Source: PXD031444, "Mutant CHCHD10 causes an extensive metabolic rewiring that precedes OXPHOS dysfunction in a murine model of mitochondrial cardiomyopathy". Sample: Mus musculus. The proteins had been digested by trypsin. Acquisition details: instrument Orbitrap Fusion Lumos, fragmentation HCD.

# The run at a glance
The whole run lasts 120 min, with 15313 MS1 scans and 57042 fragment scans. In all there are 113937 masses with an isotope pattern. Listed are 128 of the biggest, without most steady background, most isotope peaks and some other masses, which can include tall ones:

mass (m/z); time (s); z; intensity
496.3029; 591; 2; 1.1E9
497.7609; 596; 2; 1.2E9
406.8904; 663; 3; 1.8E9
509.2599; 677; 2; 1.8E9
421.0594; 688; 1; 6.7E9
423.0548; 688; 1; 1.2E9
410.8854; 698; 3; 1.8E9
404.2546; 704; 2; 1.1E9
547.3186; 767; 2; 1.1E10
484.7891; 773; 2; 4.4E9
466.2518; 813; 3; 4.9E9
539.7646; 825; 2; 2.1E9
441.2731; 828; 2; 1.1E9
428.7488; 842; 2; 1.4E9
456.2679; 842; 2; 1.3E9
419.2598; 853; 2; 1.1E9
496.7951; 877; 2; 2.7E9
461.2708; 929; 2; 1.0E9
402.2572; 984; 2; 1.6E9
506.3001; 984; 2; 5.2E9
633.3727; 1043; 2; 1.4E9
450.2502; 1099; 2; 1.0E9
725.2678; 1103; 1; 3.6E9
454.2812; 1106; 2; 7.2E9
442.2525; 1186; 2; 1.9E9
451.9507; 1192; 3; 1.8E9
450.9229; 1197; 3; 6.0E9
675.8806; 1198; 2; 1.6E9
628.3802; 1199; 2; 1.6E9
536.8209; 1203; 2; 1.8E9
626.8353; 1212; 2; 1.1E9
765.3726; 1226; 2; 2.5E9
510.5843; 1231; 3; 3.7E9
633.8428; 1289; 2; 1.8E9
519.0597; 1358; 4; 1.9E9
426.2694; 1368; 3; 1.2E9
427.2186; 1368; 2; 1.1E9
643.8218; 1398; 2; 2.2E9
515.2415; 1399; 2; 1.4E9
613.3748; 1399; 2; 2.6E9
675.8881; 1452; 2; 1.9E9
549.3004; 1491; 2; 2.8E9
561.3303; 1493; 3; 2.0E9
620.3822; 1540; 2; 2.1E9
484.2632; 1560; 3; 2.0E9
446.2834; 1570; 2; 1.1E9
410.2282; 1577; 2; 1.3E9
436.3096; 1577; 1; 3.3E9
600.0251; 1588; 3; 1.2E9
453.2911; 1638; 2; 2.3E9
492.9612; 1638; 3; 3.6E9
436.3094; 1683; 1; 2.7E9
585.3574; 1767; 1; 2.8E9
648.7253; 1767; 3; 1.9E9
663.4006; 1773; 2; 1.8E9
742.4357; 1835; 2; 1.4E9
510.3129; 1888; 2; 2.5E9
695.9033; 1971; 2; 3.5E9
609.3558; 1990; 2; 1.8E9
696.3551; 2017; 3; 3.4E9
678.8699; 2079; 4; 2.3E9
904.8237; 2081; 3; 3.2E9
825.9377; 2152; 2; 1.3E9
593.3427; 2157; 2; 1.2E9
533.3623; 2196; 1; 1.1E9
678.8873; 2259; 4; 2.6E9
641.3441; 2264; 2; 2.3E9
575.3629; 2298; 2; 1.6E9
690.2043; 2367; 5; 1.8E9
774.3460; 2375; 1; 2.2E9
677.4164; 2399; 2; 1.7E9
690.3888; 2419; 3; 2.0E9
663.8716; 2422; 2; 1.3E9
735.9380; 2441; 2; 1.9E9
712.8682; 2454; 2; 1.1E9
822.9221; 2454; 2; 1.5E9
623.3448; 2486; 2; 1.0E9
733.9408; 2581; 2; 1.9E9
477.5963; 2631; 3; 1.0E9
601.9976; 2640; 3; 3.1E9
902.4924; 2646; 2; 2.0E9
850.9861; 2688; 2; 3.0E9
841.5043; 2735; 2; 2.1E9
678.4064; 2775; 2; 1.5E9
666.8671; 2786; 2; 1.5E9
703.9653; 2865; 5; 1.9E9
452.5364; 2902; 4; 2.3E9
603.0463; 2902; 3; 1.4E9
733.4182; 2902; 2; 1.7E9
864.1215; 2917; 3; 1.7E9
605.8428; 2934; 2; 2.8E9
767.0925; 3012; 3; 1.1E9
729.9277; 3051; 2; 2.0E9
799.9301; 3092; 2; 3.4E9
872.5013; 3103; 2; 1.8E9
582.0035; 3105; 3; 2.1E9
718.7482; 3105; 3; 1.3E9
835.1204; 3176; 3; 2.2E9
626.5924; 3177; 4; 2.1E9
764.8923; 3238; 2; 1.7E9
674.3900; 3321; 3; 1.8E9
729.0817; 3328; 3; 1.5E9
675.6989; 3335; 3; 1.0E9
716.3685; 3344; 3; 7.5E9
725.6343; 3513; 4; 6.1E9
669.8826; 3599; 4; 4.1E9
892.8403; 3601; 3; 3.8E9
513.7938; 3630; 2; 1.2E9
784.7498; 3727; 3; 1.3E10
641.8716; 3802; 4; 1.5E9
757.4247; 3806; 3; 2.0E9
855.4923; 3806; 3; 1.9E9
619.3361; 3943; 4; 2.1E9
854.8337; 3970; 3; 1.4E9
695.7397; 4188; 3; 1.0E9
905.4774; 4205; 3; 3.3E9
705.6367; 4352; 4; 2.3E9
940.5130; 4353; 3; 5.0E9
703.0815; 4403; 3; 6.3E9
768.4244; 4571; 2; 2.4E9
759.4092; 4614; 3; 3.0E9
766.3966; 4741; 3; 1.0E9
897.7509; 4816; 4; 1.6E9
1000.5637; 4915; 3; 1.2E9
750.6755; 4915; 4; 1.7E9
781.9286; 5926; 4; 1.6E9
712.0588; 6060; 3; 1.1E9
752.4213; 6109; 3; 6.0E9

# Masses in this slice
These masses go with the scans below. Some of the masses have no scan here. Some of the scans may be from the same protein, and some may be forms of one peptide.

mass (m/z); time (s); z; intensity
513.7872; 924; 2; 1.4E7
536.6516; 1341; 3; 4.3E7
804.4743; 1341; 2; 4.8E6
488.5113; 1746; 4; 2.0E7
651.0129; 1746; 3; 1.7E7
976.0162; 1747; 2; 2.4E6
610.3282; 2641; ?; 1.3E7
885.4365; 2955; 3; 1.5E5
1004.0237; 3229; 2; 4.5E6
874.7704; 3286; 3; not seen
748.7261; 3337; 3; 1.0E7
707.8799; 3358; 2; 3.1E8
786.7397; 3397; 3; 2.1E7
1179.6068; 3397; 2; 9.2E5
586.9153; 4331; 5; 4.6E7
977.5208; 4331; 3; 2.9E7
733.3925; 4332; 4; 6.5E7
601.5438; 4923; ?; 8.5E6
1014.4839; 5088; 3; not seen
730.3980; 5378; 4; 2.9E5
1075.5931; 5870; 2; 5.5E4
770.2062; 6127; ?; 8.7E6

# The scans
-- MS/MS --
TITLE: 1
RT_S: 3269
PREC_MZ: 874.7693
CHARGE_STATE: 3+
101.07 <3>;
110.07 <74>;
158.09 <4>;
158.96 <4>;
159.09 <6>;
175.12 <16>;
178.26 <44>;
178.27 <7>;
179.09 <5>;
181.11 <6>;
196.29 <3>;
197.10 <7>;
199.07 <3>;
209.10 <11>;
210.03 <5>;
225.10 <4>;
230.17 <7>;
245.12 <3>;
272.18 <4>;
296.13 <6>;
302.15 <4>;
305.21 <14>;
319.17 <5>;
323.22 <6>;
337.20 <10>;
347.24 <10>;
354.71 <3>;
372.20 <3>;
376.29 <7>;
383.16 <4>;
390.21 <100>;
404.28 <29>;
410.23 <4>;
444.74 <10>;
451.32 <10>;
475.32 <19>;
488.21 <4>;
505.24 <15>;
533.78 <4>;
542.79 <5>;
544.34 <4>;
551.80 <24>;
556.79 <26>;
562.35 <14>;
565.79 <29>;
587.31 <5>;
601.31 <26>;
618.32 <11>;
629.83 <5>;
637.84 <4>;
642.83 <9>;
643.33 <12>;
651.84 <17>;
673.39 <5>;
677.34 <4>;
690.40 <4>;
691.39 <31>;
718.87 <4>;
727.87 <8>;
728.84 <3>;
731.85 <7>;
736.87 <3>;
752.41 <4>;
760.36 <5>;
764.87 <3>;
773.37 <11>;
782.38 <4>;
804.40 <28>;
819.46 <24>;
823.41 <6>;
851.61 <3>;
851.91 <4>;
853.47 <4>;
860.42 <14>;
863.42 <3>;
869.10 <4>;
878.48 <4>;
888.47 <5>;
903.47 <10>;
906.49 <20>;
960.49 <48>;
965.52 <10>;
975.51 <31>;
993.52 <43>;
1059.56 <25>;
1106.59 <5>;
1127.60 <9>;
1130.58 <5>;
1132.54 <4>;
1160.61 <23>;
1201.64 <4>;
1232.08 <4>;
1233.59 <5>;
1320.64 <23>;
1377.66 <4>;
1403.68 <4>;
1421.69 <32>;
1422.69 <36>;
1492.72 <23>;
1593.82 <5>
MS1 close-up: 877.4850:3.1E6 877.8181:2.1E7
Fragment ions: 390.21: y4, 110.07: immonium H, 960.49: y9, 993.52: b7, 1422.69: y13 isotope, 1421.69: y13, 975.51: b7-18, 691.39: b4, 565.79: b8^2, 404.28: b1, 804.40: y7, 601.31: b9^2, 556.79: b8-18^2, 1059.56: y10, 819.46: b5, 1160.61: y11, 1320.64: y12, 1492.72: y14, 906.49: b6, 475.32: b2, 651.84: b10^2, 175.12: y1, 505.24: y5, 860.42: b14^2, 305.21: tag ion, 562.35: b3, 643.33: b10-18^2 isotope, 773.37: b12-18^2, 209.10: internal HA, 618.32: y6, 965.52: a7, 903.47: y8, 642.83: b10-18^2, 197.10: internal SH-28, 731.85: b11^2, 376.29: a1, 159.09: immonium W, 181.11: internal HA-28, 296.13: internal SHA, 888.47: b6-18, 1130.58: b8, 673.39: b4-18, 319.17: y3, 782.38: b12^2, 225.10: internal SH, 302.15: y3-17, 1403.68: y13-18, 488.21: y5-17, 544.34: b3-18, 851.91: b14-17^2, 383.16: internal SSHA, 158.09: y1-17, 245.12: y2-17, 101.07: immonium Q, 372.20: y4-18
Rank 1: (tmtpro)-VASEQSSHATC(cam)TVGVWIDAGSR
Certainty: confident, 99%
From: Cytochrome b-c1 complex subunit 1, mitochondrial (Uqcrc1, Q9CZ13)

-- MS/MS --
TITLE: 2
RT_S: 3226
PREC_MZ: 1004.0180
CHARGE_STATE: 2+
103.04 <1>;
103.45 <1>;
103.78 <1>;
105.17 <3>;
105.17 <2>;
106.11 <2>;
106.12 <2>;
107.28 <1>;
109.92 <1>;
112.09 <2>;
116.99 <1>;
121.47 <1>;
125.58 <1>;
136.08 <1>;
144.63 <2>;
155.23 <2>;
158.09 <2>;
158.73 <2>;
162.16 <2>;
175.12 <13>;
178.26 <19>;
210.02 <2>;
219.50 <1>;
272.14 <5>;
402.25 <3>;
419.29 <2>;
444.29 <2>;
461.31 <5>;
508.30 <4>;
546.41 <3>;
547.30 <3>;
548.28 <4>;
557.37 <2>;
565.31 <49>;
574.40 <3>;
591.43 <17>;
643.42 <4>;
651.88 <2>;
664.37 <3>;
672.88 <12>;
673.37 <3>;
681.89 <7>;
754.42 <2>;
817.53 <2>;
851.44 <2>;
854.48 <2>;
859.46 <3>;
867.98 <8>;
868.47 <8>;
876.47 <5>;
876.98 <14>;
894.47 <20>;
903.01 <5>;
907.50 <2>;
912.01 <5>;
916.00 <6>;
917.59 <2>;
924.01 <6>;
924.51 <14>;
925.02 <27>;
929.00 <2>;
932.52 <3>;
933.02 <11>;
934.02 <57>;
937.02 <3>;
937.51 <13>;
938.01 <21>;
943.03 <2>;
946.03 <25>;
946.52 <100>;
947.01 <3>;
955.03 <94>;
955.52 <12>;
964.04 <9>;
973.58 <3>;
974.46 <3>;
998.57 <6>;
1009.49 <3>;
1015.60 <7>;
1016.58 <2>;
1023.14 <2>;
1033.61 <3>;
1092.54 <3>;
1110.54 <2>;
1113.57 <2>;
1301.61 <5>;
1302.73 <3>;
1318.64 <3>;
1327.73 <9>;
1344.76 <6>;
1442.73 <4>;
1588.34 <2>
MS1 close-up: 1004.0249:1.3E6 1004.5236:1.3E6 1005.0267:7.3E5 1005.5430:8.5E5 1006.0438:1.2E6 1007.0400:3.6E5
Fragment ions: 955.03: precursor-98^2, 565.31: y4, 894.47: y7, 175.12: y1, 672.88: b9-98^2, 867.98: b12-98^2, 1015.60: b6-98, 1344.76: b9-98, 461.31: b1, 272.14: y2-17, 508.30: b6-98^2, 548.28: y4-17, 643.42: b3-98, 1442.73: b9, 1009.49: y8, 402.25: y3, 574.40: b2, 1092.54: y9-18, 546.41: a2, 547.30: y4-18, 1113.57: b6, 1110.54: y9, 158.09: y1-17, 754.42: b10-98^2, 112.09: immonium R-17, 557.37: b2-17, 136.08: immonium Y
Rank 1: (tmtpro)-RLS(ph)RTDLTDYLNR
Certainty: tentative, 60%
Could also be: (tmtpro)-RLSRT(ph)DLTDYLNR, doubtful, 35%
Positional isomers that this scan does not fully resolve.
From: Cytochrome b-c1 complex subunit 1, mitochondrial (Uqcrc1, Q9CZ13)

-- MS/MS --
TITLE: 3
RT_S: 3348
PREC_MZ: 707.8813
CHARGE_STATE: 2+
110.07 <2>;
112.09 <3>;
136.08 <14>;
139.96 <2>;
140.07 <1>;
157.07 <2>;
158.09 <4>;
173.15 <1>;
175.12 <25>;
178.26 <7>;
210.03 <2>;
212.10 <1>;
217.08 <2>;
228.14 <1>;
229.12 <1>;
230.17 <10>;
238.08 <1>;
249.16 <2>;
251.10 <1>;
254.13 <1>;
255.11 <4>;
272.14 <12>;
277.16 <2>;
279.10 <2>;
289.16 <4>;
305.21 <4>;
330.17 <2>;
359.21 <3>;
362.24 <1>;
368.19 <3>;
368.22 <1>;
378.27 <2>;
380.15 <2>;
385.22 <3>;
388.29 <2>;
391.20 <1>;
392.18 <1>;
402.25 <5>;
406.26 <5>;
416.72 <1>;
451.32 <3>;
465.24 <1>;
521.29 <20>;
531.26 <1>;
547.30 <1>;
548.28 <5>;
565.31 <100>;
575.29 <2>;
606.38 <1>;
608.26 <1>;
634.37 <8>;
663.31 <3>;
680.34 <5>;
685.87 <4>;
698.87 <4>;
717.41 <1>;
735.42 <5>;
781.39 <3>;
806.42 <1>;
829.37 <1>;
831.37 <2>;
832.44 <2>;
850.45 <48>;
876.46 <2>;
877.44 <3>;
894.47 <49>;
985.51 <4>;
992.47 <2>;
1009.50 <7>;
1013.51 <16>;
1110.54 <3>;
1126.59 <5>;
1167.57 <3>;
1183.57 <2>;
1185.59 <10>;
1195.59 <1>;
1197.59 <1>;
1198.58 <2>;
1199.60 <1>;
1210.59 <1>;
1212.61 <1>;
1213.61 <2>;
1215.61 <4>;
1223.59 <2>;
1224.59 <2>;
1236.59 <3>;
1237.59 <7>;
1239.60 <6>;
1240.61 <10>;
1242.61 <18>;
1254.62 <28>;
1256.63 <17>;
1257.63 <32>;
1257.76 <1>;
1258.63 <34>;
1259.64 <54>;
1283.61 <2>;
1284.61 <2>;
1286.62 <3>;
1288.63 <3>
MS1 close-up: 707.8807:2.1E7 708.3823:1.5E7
Fragment ions: 565.31: y4, 894.47: y7, 850.45: b5, 175.12: y1, 521.29: b2, 1013.51: b6, 136.08: immonium Y, 272.14: y2-17, 634.37: b3, 1009.50: y8, 406.26: b1, 402.25: y3, 735.42: b4, 1126.59: b7, 548.28: y4-17, 680.34: y5, 698.87: precursor-18^2, 158.09: y1-17, 289.16: y2, 305.21: tag ion, 985.51: a6, 877.44: y7-17, 781.39: y6, 385.22: y3-17, 112.09: immonium R-17, 663.31: y5-17, 249.16: internal YL-28, 992.47: y8-17, 832.44: b5-18, 876.46: y7-18, 380.15: internal TDY, 330.17: internal DLT, 378.27: a1, 279.10: internal DY, 217.08: internal TD, 277.16: internal YL, 251.10: internal DY-28, 228.14: internal LN, 547.30: y4-18, 392.18: internal DYL, 717.41: b4-18, 391.20: y6^2, 606.38: a3, 229.12: internal DL
Rank 1: (tmtpro)-TDLTDYLNR
Certainty: confident, 99%
From: Cytochrome b-c1 complex subunit 1, mitochondrial (Uqcrc1, Q9CZ13)

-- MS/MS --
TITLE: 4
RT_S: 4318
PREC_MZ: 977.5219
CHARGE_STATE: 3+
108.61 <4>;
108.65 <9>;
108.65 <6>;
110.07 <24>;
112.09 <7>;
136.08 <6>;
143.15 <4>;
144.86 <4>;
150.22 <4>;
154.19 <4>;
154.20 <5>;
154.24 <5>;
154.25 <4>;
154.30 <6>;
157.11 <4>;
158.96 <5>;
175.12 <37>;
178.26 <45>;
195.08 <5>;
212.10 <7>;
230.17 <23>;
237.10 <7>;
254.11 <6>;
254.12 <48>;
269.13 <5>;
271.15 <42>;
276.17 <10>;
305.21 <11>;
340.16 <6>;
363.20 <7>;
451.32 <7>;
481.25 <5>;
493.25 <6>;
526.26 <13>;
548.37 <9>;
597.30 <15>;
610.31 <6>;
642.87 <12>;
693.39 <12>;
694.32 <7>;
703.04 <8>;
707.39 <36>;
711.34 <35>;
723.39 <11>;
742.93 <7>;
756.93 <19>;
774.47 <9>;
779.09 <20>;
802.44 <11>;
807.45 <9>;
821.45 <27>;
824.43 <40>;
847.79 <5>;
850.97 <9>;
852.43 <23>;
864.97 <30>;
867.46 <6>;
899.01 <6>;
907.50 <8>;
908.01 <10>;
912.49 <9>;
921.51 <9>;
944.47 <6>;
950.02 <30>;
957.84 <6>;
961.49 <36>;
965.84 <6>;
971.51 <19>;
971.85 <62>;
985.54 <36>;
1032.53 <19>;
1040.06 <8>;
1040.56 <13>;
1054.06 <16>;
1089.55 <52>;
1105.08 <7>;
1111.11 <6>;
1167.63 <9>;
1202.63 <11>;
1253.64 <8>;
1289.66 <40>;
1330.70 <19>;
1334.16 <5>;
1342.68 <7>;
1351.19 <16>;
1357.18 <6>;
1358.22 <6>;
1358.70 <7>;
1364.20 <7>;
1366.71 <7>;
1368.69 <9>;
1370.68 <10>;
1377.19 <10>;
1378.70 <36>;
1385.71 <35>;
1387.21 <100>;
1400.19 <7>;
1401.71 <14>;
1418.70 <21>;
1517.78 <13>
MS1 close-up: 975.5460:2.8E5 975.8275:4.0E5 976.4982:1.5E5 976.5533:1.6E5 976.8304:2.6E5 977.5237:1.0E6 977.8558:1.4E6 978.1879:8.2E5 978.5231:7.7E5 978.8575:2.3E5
Fragment ions: 971.85: precursor-17^3, 1089.55: y10, 254.12: b2-17, 271.15: b2, 824.43: y7, 1289.66: y12, 175.12: y1, 707.39: b10^2, 961.49: y8, 985.54: b16^2, 711.34: y6, 950.02: b15^2, 864.97: b13^2, 821.45: b12^2, 110.07: immonium H, 852.43: b8, 1418.70: y13, 1330.70: y22^2, 971.51: precursor-18^3, 756.93: b11^2, 1032.53: y9, 1054.06: b17^2, 597.30: y5, 1517.78: y14, 1040.56: y16^2 isotope, 526.26: y4, 642.87: b9^2, 723.39: b7, 305.21: tag ion, 1202.63: y11, 276.17: y2, 1167.63: b19^2, 912.49: b14-18^2, 921.51: b14^2, 1040.06: y16^2, 363.20: y3, 112.09: immonium R-17, 694.32: y6-17, 136.08: immonium Y, 944.47: y8-17, 340.16: internal PGNA, 610.31: b6, 481.25: y8^2, 269.13: internal PGN, 157.11: y1-18
Rank 1: NRPGNALEK(tmtpro)EVESIGAHLNAYSTR
Certainty: confident, 99%
From: Cytochrome b-c1 complex subunit 1, mitochondrial (Uqcrc1, Q9CZ13)

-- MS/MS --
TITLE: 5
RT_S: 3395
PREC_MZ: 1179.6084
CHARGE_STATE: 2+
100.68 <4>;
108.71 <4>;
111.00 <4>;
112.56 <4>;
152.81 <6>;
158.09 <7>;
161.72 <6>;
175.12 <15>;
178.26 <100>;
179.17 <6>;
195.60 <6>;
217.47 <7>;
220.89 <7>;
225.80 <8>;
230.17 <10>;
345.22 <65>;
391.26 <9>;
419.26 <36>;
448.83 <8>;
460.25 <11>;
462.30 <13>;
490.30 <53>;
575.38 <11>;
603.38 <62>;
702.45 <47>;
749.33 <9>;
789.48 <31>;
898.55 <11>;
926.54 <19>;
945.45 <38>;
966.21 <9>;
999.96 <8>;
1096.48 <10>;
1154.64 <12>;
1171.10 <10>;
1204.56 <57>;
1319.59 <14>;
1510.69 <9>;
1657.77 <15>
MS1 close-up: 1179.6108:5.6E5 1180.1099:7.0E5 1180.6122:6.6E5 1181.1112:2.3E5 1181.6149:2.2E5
Fragment ions: 345.22: y3, 603.38: b3, 1204.56: y11, 490.30: b2, 702.45: b4, 945.45: y8, 419.26: b1, 789.48: b5, 926.54: b6, 175.12: y1, 1319.59: y12, 462.30: a2, 1154.64: b8, 460.25: y4, 898.55: a6, 575.38: a3, 1171.10: precursor-17^2, 391.26: a1, 749.33: y6, 158.09: y1-17
Rank 1: (tmtpro)-NALVSHLDGTTPVC(cam)EDIGR
Certainty: confident, 99%
From: Cytochrome b-c1 complex subunit 1, mitochondrial (Uqcrc1, Q9CZ13)

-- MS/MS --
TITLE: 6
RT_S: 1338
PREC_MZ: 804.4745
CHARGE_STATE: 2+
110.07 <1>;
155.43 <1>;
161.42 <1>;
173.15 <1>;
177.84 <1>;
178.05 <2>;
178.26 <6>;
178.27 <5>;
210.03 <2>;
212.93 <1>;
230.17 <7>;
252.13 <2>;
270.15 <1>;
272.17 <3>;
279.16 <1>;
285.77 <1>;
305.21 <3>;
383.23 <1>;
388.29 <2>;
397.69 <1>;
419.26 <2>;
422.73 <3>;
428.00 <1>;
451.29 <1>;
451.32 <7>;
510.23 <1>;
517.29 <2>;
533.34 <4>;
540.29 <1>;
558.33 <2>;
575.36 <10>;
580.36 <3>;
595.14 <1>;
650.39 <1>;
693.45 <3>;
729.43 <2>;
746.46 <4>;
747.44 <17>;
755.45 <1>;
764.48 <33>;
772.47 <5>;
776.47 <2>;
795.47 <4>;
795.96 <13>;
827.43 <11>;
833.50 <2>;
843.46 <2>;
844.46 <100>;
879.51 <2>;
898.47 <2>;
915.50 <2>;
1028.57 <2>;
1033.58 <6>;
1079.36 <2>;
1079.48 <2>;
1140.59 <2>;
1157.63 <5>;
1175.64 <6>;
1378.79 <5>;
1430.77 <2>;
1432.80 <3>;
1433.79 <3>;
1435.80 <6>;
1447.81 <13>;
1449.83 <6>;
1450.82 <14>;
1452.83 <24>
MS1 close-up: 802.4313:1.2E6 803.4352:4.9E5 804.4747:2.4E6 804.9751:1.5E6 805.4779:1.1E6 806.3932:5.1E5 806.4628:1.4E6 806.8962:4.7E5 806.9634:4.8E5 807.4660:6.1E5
Fragment ions: 844.46: b5, 764.48: y4, 795.96: precursor-17^2, 827.43: b5-17, 575.36: b2, 451.32: y1, 1033.58: y7, 1157.63: b8, 795.47: precursor-18^2, 422.73: b5^2, 305.21: tag ion, 693.45: y3, 580.36: y2, 558.33: b2-17, 915.50: b6, 729.43: b4, 879.51: y5, 898.47: b6-17, 419.26: b1, 1028.57: b7, 1140.59: b8-17
Rank 1: (tmtpro)-NRPGN(deam)ALEK(tmtpro)
Certainty: confident, 99%
From: Cytochrome b-c1 complex subunit 1, mitochondrial (Uqcrc1, Q9CZ13)

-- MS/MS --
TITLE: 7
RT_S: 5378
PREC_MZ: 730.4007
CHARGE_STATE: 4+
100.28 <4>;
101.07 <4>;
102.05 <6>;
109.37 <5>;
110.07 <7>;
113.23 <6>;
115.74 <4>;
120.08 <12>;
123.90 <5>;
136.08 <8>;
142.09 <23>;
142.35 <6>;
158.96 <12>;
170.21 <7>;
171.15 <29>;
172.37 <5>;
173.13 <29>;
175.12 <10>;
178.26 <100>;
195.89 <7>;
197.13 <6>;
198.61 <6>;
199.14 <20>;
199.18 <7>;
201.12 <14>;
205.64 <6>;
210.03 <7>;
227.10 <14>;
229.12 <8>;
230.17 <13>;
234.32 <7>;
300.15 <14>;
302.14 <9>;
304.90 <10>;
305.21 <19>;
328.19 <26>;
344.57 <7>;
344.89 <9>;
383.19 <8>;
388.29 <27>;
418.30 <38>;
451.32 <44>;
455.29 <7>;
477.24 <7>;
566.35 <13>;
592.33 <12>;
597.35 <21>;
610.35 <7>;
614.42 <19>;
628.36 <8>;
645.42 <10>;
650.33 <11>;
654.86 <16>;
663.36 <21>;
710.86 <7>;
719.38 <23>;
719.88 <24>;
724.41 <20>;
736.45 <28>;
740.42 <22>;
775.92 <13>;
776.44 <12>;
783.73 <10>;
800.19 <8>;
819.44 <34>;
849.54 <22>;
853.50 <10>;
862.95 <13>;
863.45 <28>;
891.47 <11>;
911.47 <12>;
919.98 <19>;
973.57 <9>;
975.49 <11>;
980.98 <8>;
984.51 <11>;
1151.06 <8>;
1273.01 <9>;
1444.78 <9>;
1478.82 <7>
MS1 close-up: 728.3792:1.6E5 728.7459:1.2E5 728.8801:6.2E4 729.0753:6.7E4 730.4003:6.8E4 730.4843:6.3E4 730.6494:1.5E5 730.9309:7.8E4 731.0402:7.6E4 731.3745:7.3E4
Fragment ions: 819.44: y11^2, 171.15: a2, 328.19: b3, 719.88: y9^2 isotope, 719.38: y9^2, 740.42: b7, 597.35: y7^2, 199.14: b2, 919.98: y13^2, 305.21: tag ion, 654.86: y8^2, 300.15: internal LAD, 862.95: y12^2, 775.92: y10^2, 911.47: y13-17^2, 975.49: y14-17^2, 175.12: y1, 853.50: b8, 710.86: y9-17^2, 102.05: immonium E, 101.07: immonium Q
Rank 1: VVELLADIVQNSSLEDSQIEK(tmtpro)ER
Certainty: confident, 99%
From: Cytochrome b-c1 complex subunit 1, mitochondrial (Uqcrc1, Q9CZ13)

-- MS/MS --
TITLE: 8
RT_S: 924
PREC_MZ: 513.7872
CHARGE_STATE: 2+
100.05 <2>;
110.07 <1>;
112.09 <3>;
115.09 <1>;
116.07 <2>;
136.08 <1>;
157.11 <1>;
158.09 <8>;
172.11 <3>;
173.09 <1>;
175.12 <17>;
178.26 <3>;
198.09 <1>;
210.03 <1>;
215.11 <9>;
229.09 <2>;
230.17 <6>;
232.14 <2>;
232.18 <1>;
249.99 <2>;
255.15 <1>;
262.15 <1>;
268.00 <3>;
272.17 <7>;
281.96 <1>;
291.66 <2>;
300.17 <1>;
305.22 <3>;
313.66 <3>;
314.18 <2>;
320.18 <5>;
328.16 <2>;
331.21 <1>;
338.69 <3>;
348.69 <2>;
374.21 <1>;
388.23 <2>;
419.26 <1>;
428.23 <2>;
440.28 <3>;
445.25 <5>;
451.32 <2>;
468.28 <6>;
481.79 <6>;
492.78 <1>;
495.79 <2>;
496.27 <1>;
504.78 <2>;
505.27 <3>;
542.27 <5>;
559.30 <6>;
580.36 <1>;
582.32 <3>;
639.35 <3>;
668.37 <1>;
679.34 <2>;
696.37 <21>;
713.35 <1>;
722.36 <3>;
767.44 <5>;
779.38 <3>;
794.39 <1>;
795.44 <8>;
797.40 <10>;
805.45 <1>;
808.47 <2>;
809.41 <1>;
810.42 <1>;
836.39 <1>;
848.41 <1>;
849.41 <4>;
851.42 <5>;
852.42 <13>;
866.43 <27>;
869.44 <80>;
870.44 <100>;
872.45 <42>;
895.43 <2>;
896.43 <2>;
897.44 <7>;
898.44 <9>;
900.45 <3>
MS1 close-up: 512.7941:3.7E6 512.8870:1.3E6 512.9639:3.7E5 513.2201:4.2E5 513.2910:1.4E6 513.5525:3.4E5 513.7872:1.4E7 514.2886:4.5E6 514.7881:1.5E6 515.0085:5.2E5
Fragment ions: 696.37: b4, 175.12: y1, 215.11: y2-17, 158.09: y1-17, 795.44: b5, 559.30: y6, 468.28: b1, 767.44: a5, 445.25: y5, 542.27: y6-17, 582.32: b2, 505.27: precursor-17^2, 112.09: immonium R-17, 639.35: b3, 305.22: tag ion, 440.28: a1, 229.09: internal NGG, 504.78: precursor-18^2, 232.14: y2, 388.23: y4, 328.16: internal NGGV, 679.34: b4-17, 314.18: y3-17, 428.23: y5-17, 668.37: a4, 157.11: y1-18, 331.21: y3, 136.08: immonium Y
Rank 1: (tmtpro)-YNGGVGR
Certainty: confident, 99%
From: Large ribosomal subunit protein uL22 (Rpl17, Q9CPR4)

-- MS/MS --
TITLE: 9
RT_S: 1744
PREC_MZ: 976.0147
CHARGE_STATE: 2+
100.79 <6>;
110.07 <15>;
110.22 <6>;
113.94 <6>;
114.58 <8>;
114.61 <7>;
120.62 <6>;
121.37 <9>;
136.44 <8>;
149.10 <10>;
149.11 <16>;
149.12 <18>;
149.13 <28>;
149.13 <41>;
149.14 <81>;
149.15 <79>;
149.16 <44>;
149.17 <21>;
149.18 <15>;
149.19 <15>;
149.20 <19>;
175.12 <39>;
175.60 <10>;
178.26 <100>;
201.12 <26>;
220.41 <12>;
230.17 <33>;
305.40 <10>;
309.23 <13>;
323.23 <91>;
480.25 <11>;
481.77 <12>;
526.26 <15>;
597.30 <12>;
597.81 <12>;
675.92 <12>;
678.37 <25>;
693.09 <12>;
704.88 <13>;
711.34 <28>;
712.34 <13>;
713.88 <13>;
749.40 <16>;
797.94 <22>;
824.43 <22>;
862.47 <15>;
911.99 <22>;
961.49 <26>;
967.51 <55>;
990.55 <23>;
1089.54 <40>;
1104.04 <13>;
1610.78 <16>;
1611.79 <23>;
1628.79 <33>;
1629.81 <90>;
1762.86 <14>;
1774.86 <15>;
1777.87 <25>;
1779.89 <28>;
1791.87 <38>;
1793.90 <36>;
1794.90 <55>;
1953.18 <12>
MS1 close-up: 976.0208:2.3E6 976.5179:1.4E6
Relative to scan 4, this peptide measures about 979.53 Da lighter. Recurring here: that scan's y1, y4, y5, y6, y7, y8 and y10.
Fragment ions: 967.51: precursor-17^2, 1089.54: y10, 175.12: y1, 711.34: y6, 961.49: y8, 990.55: b7, 824.43: y7, 749.40: b4, 110.07: immonium H, 526.26: y4, 597.30: y5
Rank 1: (tmtpro)-EVESIGAHLNAYSTR
Certainty: confident, 99%
From: Cytochrome b-c1 complex subunit 1, mitochondrial (Uqcrc1, Q9CZ13)

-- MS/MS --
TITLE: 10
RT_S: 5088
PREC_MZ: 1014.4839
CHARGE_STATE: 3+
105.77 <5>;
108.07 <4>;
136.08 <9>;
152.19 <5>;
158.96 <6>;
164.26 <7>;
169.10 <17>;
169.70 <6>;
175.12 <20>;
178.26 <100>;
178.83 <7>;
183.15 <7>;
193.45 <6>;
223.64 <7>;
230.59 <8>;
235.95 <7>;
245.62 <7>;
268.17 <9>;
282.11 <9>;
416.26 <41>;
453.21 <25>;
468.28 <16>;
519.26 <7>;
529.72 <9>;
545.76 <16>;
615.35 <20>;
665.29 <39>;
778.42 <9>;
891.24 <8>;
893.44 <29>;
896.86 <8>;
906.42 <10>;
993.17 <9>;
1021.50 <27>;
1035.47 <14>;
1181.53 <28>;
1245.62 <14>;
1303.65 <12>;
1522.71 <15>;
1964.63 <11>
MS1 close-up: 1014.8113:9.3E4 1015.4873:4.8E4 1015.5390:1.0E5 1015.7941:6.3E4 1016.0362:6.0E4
Fragment ions: 665.29: y5, 893.44: b4, 1181.53: b6, 1021.50: b5, 453.21: y3, 615.35: b2, 175.12: y1, 169.10: internal PA, 468.28: b1, 1522.71: y13, 1245.62: y10, 1035.47: y8, 778.42: b3, 136.08: immonium Y, 268.17: internal PAV
Rank 1: (tmtpro)-YFYDQC(cam)PAVAGYGPIEQLPDYN(deam)R
Certainty: confident, 98%
From: Cytochrome b-c1 complex subunit 1, mitochondrial (Uqcrc1, Q9CZ13)

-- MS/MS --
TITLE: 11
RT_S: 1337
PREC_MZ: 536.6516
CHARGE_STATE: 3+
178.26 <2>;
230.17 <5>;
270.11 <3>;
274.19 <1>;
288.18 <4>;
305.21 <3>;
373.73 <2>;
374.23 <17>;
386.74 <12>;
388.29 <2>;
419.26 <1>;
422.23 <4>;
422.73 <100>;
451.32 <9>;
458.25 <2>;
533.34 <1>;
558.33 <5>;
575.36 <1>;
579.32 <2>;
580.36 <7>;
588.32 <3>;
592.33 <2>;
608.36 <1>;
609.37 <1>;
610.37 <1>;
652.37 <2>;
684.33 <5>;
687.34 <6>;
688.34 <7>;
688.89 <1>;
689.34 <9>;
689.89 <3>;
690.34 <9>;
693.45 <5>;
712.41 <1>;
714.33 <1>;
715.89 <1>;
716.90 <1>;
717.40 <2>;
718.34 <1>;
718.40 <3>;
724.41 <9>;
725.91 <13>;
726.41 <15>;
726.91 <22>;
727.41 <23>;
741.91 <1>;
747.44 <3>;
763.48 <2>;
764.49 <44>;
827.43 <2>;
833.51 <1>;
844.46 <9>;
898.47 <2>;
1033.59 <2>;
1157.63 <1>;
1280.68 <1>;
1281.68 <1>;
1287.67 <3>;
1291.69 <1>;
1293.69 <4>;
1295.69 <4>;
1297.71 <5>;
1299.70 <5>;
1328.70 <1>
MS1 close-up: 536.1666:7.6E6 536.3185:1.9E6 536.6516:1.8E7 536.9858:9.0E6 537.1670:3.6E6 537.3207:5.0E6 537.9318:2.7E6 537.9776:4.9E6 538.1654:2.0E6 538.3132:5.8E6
The same neutral mass as scan 6, at another charge and at about the same time. Shared peaks include scan 6's b5, b5^2, b8, y1, y2, y3, y4 and y7.
Fragment ions: 422.73: b5^2, 764.49: y4, 451.32: y1, 844.46: b5, 580.36: y2, 558.33: b2-17, 693.45: y3, 288.18: b2^2, 305.21: tag ion, 270.11: internal PGN(deam), 579.32: b8^2, 458.25: b6^2, 898.47: b6-17, 1033.59: y7, 827.43: b5-17, 575.36: b2, 1157.63: b8, 712.41: b4-17, 419.26: b1
Rank 1: (tmtpro)-NRPGN(deam)ALEK(tmtpro)
Certainty: confident, 99%
From: Cytochrome b-c1 complex subunit 1, mitochondrial (Uqcrc1, Q9CZ13)

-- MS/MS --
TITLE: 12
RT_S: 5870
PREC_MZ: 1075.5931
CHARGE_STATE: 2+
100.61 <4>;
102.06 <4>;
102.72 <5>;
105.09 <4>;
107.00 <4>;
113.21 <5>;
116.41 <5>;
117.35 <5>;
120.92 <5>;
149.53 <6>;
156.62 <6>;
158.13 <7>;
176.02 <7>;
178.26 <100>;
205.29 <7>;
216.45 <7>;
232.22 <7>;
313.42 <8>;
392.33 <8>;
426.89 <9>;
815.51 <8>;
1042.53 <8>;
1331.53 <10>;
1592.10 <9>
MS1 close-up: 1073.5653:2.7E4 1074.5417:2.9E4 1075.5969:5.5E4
Fragment ions: -
Rank 1: no reliable match

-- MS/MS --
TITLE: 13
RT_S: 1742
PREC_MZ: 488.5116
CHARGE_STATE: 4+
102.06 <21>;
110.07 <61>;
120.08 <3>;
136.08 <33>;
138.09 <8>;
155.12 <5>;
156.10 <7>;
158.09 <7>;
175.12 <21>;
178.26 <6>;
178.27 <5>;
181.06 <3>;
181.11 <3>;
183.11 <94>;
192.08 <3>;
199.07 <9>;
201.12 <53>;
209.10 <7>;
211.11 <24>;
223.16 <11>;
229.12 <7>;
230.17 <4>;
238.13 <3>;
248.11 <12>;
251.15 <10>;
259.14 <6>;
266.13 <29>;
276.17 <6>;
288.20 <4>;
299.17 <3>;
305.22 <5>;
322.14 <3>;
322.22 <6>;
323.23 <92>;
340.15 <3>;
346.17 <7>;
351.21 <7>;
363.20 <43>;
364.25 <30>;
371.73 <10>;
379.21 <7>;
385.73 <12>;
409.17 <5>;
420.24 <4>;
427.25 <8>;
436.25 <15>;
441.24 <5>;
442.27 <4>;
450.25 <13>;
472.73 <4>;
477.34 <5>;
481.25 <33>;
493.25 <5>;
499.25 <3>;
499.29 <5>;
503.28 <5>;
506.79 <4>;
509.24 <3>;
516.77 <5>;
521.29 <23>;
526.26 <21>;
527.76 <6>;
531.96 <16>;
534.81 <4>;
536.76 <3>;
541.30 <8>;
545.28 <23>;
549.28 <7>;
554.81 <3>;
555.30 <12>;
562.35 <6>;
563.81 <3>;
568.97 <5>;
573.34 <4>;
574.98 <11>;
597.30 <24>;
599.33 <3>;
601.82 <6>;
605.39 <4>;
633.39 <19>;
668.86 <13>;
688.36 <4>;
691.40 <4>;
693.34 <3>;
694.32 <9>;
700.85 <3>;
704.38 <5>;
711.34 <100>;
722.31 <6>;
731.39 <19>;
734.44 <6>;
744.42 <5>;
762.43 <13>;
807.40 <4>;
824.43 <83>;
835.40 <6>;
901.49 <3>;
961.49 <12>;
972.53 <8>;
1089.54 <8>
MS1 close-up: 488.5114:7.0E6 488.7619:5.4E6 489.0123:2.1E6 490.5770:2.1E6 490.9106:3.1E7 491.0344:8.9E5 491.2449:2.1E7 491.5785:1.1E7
Same neutral mass as scan 9, at another charge and at about the same time. Recurring here: that scan's y1, y4, y5, y6, y7, y8 and y10.
Fragment ions: 711.34: y6, 183.11: internal SI-18, 824.43: y7, 110.07: immonium H, 201.12: internal SI, 363.20: y3, 136.08: immonium Y, 481.25: y8^2, 266.13: internal GAH, 211.11: internal VE-18, 597.30: y5, 545.28: y10^2, 175.12: y1, 526.26: y4, 102.06: immonium E, 731.39: b4-18, 668.86: b10-18^2, 961.49: y8, 555.30: b8-18^2, 223.16: internal HL-28, 251.15: internal HL, 694.32: y6-17, 972.53: b7-18, 1089.54: y10, 379.21: internal IGAH, 209.10: internal AH, 346.17: y3-17, 158.09: y1-17, 229.12: internal VE, 276.17: y2, 601.82: y11^2, 259.14: y2-17, 704.38: b11-18^2, 305.22: tag ion, 516.77: y9^2, 807.40: y7-17, 472.73: y8-17^2, 536.76: y10-17^2, 693.34: y6-18, 181.11: internal AH-28, 509.24: y4-17, 322.14: internal AYS, 700.85: y13-18^2, 299.17: internal LNA, 901.49: b6-18
Rank 1: (tmtpro)-EVESIGAHLNAYSTR
Certainty: confident, 99%
From: Cytochrome b-c1 complex subunit 1, mitochondrial (Uqcrc1, Q9CZ13)

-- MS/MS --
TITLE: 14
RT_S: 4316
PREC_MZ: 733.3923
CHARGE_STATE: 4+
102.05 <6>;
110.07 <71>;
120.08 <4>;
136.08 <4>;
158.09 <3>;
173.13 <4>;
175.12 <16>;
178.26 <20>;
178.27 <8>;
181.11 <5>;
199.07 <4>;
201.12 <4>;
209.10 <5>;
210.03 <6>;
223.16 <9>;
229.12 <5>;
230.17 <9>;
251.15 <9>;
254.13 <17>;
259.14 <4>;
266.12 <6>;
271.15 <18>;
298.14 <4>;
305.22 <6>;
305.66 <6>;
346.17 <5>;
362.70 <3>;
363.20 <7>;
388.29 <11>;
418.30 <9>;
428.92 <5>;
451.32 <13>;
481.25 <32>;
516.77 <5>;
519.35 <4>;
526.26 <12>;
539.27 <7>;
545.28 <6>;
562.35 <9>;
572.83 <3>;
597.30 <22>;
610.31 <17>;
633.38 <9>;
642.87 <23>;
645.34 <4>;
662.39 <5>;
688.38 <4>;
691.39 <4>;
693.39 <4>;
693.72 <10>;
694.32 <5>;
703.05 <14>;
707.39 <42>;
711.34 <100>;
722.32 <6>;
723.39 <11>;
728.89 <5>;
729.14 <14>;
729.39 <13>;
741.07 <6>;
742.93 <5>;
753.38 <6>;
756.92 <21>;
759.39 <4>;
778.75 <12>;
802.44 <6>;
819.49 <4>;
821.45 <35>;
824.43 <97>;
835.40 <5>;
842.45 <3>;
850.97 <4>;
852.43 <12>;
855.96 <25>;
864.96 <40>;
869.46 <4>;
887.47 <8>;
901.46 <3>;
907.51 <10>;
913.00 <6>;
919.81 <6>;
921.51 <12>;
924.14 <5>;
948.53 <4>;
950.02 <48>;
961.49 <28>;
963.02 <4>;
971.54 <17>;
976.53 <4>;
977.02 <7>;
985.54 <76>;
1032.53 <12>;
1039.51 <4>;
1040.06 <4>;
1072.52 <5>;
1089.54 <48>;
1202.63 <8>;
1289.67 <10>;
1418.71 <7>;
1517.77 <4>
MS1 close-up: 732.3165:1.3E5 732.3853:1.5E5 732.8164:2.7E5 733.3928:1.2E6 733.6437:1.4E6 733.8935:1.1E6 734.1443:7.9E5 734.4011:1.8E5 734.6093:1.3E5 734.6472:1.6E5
Same neutral mass as scan 4, in a different charge state and at about the same time. Shared peaks include scan 4's y8^2, y9, y10, y11, y12, y13, y14 and y16^2.
Fragment ions: 711.34: y6, 824.43: y7, 985.54: b16^2, 110.07: immonium H, 950.02: b15^2, 1089.54: y10, 707.39: b10^2, 864.96: b13^2, 821.45: b12^2, 481.25: y8^2, 961.49: y8, 855.96: b13-18^2, 642.87: b9^2, 597.30: y5, 756.92: b11^2, 271.15: b2, 254.13: b2-17, 610.31: b6, 175.12: y1, 729.14: precursor-17^4, 703.05: b17^3, 729.39: precursor-17^4 isotope, 921.51: b14^2, 852.43: b8, 1032.53: y9, 778.75: b19^3, 526.26: y4, 723.39: b7, 1289.67: y12, 693.72: y16^3, 562.35: internal EK(tmtpro), 223.16: internal HL-28, 251.15: internal HL, 887.47: y22^3, 1202.63: y11, 539.27: b5, 1418.71: y13, 363.20: y3, 977.02: b16-17^2, 802.44: b20^3, 913.00: b14-17^2, 545.28: y10^2, 305.22: tag ion, 305.66: b6^2, 266.12: internal GAH, 102.05: immonium E, 1072.52: y10-17, 229.12: internal EV, 346.17: y3-17, 516.77: y9^2, 835.40: b8-17, 728.89: precursor-18^4, 428.92: b9^3, 181.11: internal AH-28, 694.32: y6-17, 209.10: internal AH, 259.14: y2-17, 1040.06: y16^2, 976.53: b16-18^2, 173.13: internal SI-28, 136.08: immonium Y, 645.34: y12^2, 1517.77: y14, 691.39: internal EK(tmtpro)E, 759.39: y14^2, 201.12: internal SI, 158.09: y1-17
Rank 1: NRPGNALEK(tmtpro)EVESIGAHLNAYSTR
Certainty: confident, 99%
From: Cytochrome b-c1 complex subunit 1, mitochondrial (Uqcrc1, Q9CZ13)

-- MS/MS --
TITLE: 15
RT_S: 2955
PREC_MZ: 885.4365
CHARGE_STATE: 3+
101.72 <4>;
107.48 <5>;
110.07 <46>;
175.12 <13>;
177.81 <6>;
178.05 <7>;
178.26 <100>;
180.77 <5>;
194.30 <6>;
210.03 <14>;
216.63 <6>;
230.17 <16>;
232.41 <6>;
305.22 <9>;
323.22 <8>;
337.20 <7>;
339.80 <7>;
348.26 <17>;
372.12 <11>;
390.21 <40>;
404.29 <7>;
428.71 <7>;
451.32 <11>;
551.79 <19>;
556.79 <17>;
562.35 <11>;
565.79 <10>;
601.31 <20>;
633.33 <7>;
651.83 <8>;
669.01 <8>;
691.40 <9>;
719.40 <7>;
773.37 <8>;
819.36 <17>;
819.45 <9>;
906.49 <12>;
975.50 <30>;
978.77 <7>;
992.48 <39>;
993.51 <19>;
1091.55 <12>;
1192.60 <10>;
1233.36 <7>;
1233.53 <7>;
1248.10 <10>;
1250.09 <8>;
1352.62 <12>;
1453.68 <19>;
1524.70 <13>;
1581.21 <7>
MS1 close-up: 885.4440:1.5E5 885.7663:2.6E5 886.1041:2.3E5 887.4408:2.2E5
Relative to scan 1, the neutral mass is about 32.00 Da heavier. The peaks in common include scan 1's b5, b6, b7, b8^2, b9^2, b10^2, y1 and y4. Shifted by that mass: scan 1's y9 to 992.48, y10 to 1091.55, y11 to 1192.60, y12 to 1352.62, y13 to 1453.68.
Fragment ions: 110.07: immonium H, 390.21: y4, 992.48: y9, 975.50: b7-18, 601.31: b9^2, 1453.68: y13, 993.51: b7, 556.79: b8-18^2, 819.36: y7-17, 175.12: y1, 1524.70: y14, 1091.55: y10, 906.49: b6, 1352.62: y12, 562.35: b3, 565.79: b8^2, 1192.60: y11, 691.40: b4, 305.22: tag ion, 819.45: b5, 773.37: b12-18^2, 651.83: b10^2, 404.29: b1
Rank 1: (tmtpro)-VASEQSSHATC(cam)TVGVW(diox)IDAGSR
Certainty: fairly confident, 85%
From: Cytochrome b-c1 complex subunit 1, mitochondrial (Uqcrc1, Q9CZ13)

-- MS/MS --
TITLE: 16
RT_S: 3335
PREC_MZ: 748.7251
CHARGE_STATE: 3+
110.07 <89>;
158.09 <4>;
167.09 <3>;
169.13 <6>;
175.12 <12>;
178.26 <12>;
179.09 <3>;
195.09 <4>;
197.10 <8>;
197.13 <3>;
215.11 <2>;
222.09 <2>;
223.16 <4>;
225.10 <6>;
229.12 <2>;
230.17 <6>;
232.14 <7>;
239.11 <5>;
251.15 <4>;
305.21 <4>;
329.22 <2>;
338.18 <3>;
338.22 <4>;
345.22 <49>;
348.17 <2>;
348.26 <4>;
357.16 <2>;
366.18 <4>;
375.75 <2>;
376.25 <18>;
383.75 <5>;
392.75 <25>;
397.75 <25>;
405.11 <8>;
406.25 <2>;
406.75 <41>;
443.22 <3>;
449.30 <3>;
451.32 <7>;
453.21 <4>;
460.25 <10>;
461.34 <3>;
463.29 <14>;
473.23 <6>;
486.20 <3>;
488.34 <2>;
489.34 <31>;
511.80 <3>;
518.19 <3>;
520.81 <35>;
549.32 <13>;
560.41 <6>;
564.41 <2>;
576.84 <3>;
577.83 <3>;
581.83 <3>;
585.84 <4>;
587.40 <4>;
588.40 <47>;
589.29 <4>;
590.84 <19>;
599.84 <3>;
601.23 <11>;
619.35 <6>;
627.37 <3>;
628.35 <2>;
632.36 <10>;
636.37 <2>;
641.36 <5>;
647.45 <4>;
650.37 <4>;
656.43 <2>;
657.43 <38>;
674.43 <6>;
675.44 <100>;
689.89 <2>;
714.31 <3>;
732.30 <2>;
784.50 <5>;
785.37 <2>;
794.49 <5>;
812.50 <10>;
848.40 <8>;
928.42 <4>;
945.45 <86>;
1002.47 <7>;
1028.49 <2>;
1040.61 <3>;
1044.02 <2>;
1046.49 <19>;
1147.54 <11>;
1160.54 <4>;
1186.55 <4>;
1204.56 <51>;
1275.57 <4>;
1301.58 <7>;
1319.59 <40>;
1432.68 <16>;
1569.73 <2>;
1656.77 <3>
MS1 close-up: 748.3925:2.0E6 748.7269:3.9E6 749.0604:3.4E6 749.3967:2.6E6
Against scan 5, the neutral mass is about 114.05 Da lighter. The peaks in common include scan 5's y1, y3, y4, y8, y11 and y12. Moved by the same mass: that scan's b2 to 376.25 (b1 here), b3 to 489.34 (b2 here), b4 to 588.40 (b3 here), b5 to 675.44 (b4 here), b6 to 812.50 (b5 here).
Fragment ions: 675.44: b4, 110.07: immonium H, 945.45: y8, 1204.56: y11, 345.22: y3, 588.40: b3, 406.75: b5^2, 1319.59: y12, 657.43: b4-18, 520.81: b7^2, 489.34: b2, 397.75: b5-18^2, 590.84: b9-18^2, 1046.49: y9, 376.25: b1, 1432.68: y13, 463.29: b6^2, 549.32: b8^2, 175.12: y1, 1147.54: y10, 601.23: internal PVC(cam)ED, 460.25: y4, 812.50: b5, 405.11: internal C(cam)ED, 197.10: internal SH-28, 848.40: y7, 232.14: y2, 1301.58: y12-18, 225.10: internal SH, 473.23: y8^2, 169.13: internal PV-28, 560.41: a3, 641.36: b10-18^2, 784.50: a5, 794.49: b5-18, 928.42: y8-17, 223.16: internal HL-28, 647.45: a4, 589.29: y5, 453.21: internal SHLD, 305.21: tag ion, 366.18: internal HLD, 1186.55: y11-18, 251.15: internal HL, 158.09: y1-17, 348.26: a1, 650.37: b10^2, 511.80: b7-18^2, 338.18: internal SHL, 599.84: b9^2, 197.13: internal PV, 461.34: a2, 714.31: internal PVC(cam)EDI, 486.20: internal PVC(cam)E, 1656.77: y15, 1040.61: b7, 443.22: y4-17, 518.19: internal C(cam)EDI, 357.16: internal PVC(cam), 1569.73: y14, 732.30: y6-17, 215.11: y2-17, 1028.49: y9-18, 689.89: b11-18^2, 229.12: internal LD, 785.37: y14^2
Rank 1: (tmtpro)-ALVSHLDGTTPVC(cam)EDIGR
Certainty: confident, 99%
From: Cytochrome b-c1 complex subunit 1, mitochondrial (Uqcrc1, Q9CZ13)

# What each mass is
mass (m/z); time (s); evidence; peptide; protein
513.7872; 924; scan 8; (tmtpro)-YNGGVGR; Rpl17
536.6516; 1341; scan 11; (tmtpro)-NRPGN(deam)ALEK(tmtpro); Uqcrc1
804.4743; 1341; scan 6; (tmtpro)-NRPGN(deam)ALEK(tmtpro); Uqcrc1
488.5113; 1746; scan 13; (tmtpro)-EVESIGAHLNAYSTR; Uqcrc1
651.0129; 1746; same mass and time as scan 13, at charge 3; (tmtpro)-EVESIGAHLNAYSTR; Uqcrc1
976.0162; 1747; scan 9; (tmtpro)-EVESIGAHLNAYSTR; Uqcrc1
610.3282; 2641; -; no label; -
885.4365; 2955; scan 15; (tmtpro)-VASEQSSHATC(cam)TVGVW(diox)IDAGSR; Uqcrc1
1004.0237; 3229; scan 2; (tmtpro)-RLS(ph)RTDLTDYLNR (site uncertain); Uqcrc1
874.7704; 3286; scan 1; (tmtpro)-VASEQSSHATC(cam)TVGVWIDAGSR; Uqcrc1
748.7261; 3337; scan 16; (tmtpro)-ALVSHLDGTTPVC(cam)EDIGR; Uqcrc1
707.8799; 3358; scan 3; (tmtpro)-TDLTDYLNR; Uqcrc1
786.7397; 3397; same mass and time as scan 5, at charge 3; (tmtpro)-NALVSHLDGTTPVC(cam)EDIGR; Uqcrc1
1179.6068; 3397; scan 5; (tmtpro)-NALVSHLDGTTPVC(cam)EDIGR; Uqcrc1
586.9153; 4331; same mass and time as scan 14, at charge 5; NRPGNALEK(tmtpro)EVESIGAHLNAYSTR; Uqcrc1
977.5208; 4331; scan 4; NRPGNALEK(tmtpro)EVESIGAHLNAYSTR; Uqcrc1
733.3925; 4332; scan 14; NRPGNALEK(tmtpro)EVESIGAHLNAYSTR; Uqcrc1
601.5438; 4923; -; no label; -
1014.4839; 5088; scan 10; (tmtpro)-YFYDQC(cam)PAVAGYGPIEQLPDYN(deam)R; Uqcrc1
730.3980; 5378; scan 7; VVELLADIVQNSSLEDSQIEK(tmtpro)ER; Uqcrc1
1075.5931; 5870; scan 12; no label; -
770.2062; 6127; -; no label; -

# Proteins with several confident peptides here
- Scans 1, 2, 3, 4, 5, 6, 7, 9, 10, 11, 13, 14, 15 and 16: 10 peptides of Cytochrome b-c1 complex subunit 1, mitochondrial (Uqcrc1, Q9CZ13). These scans cover residues 59-80, 103-126, 143-165, 210-222, 397-415 and 448-470 of its 480 residues.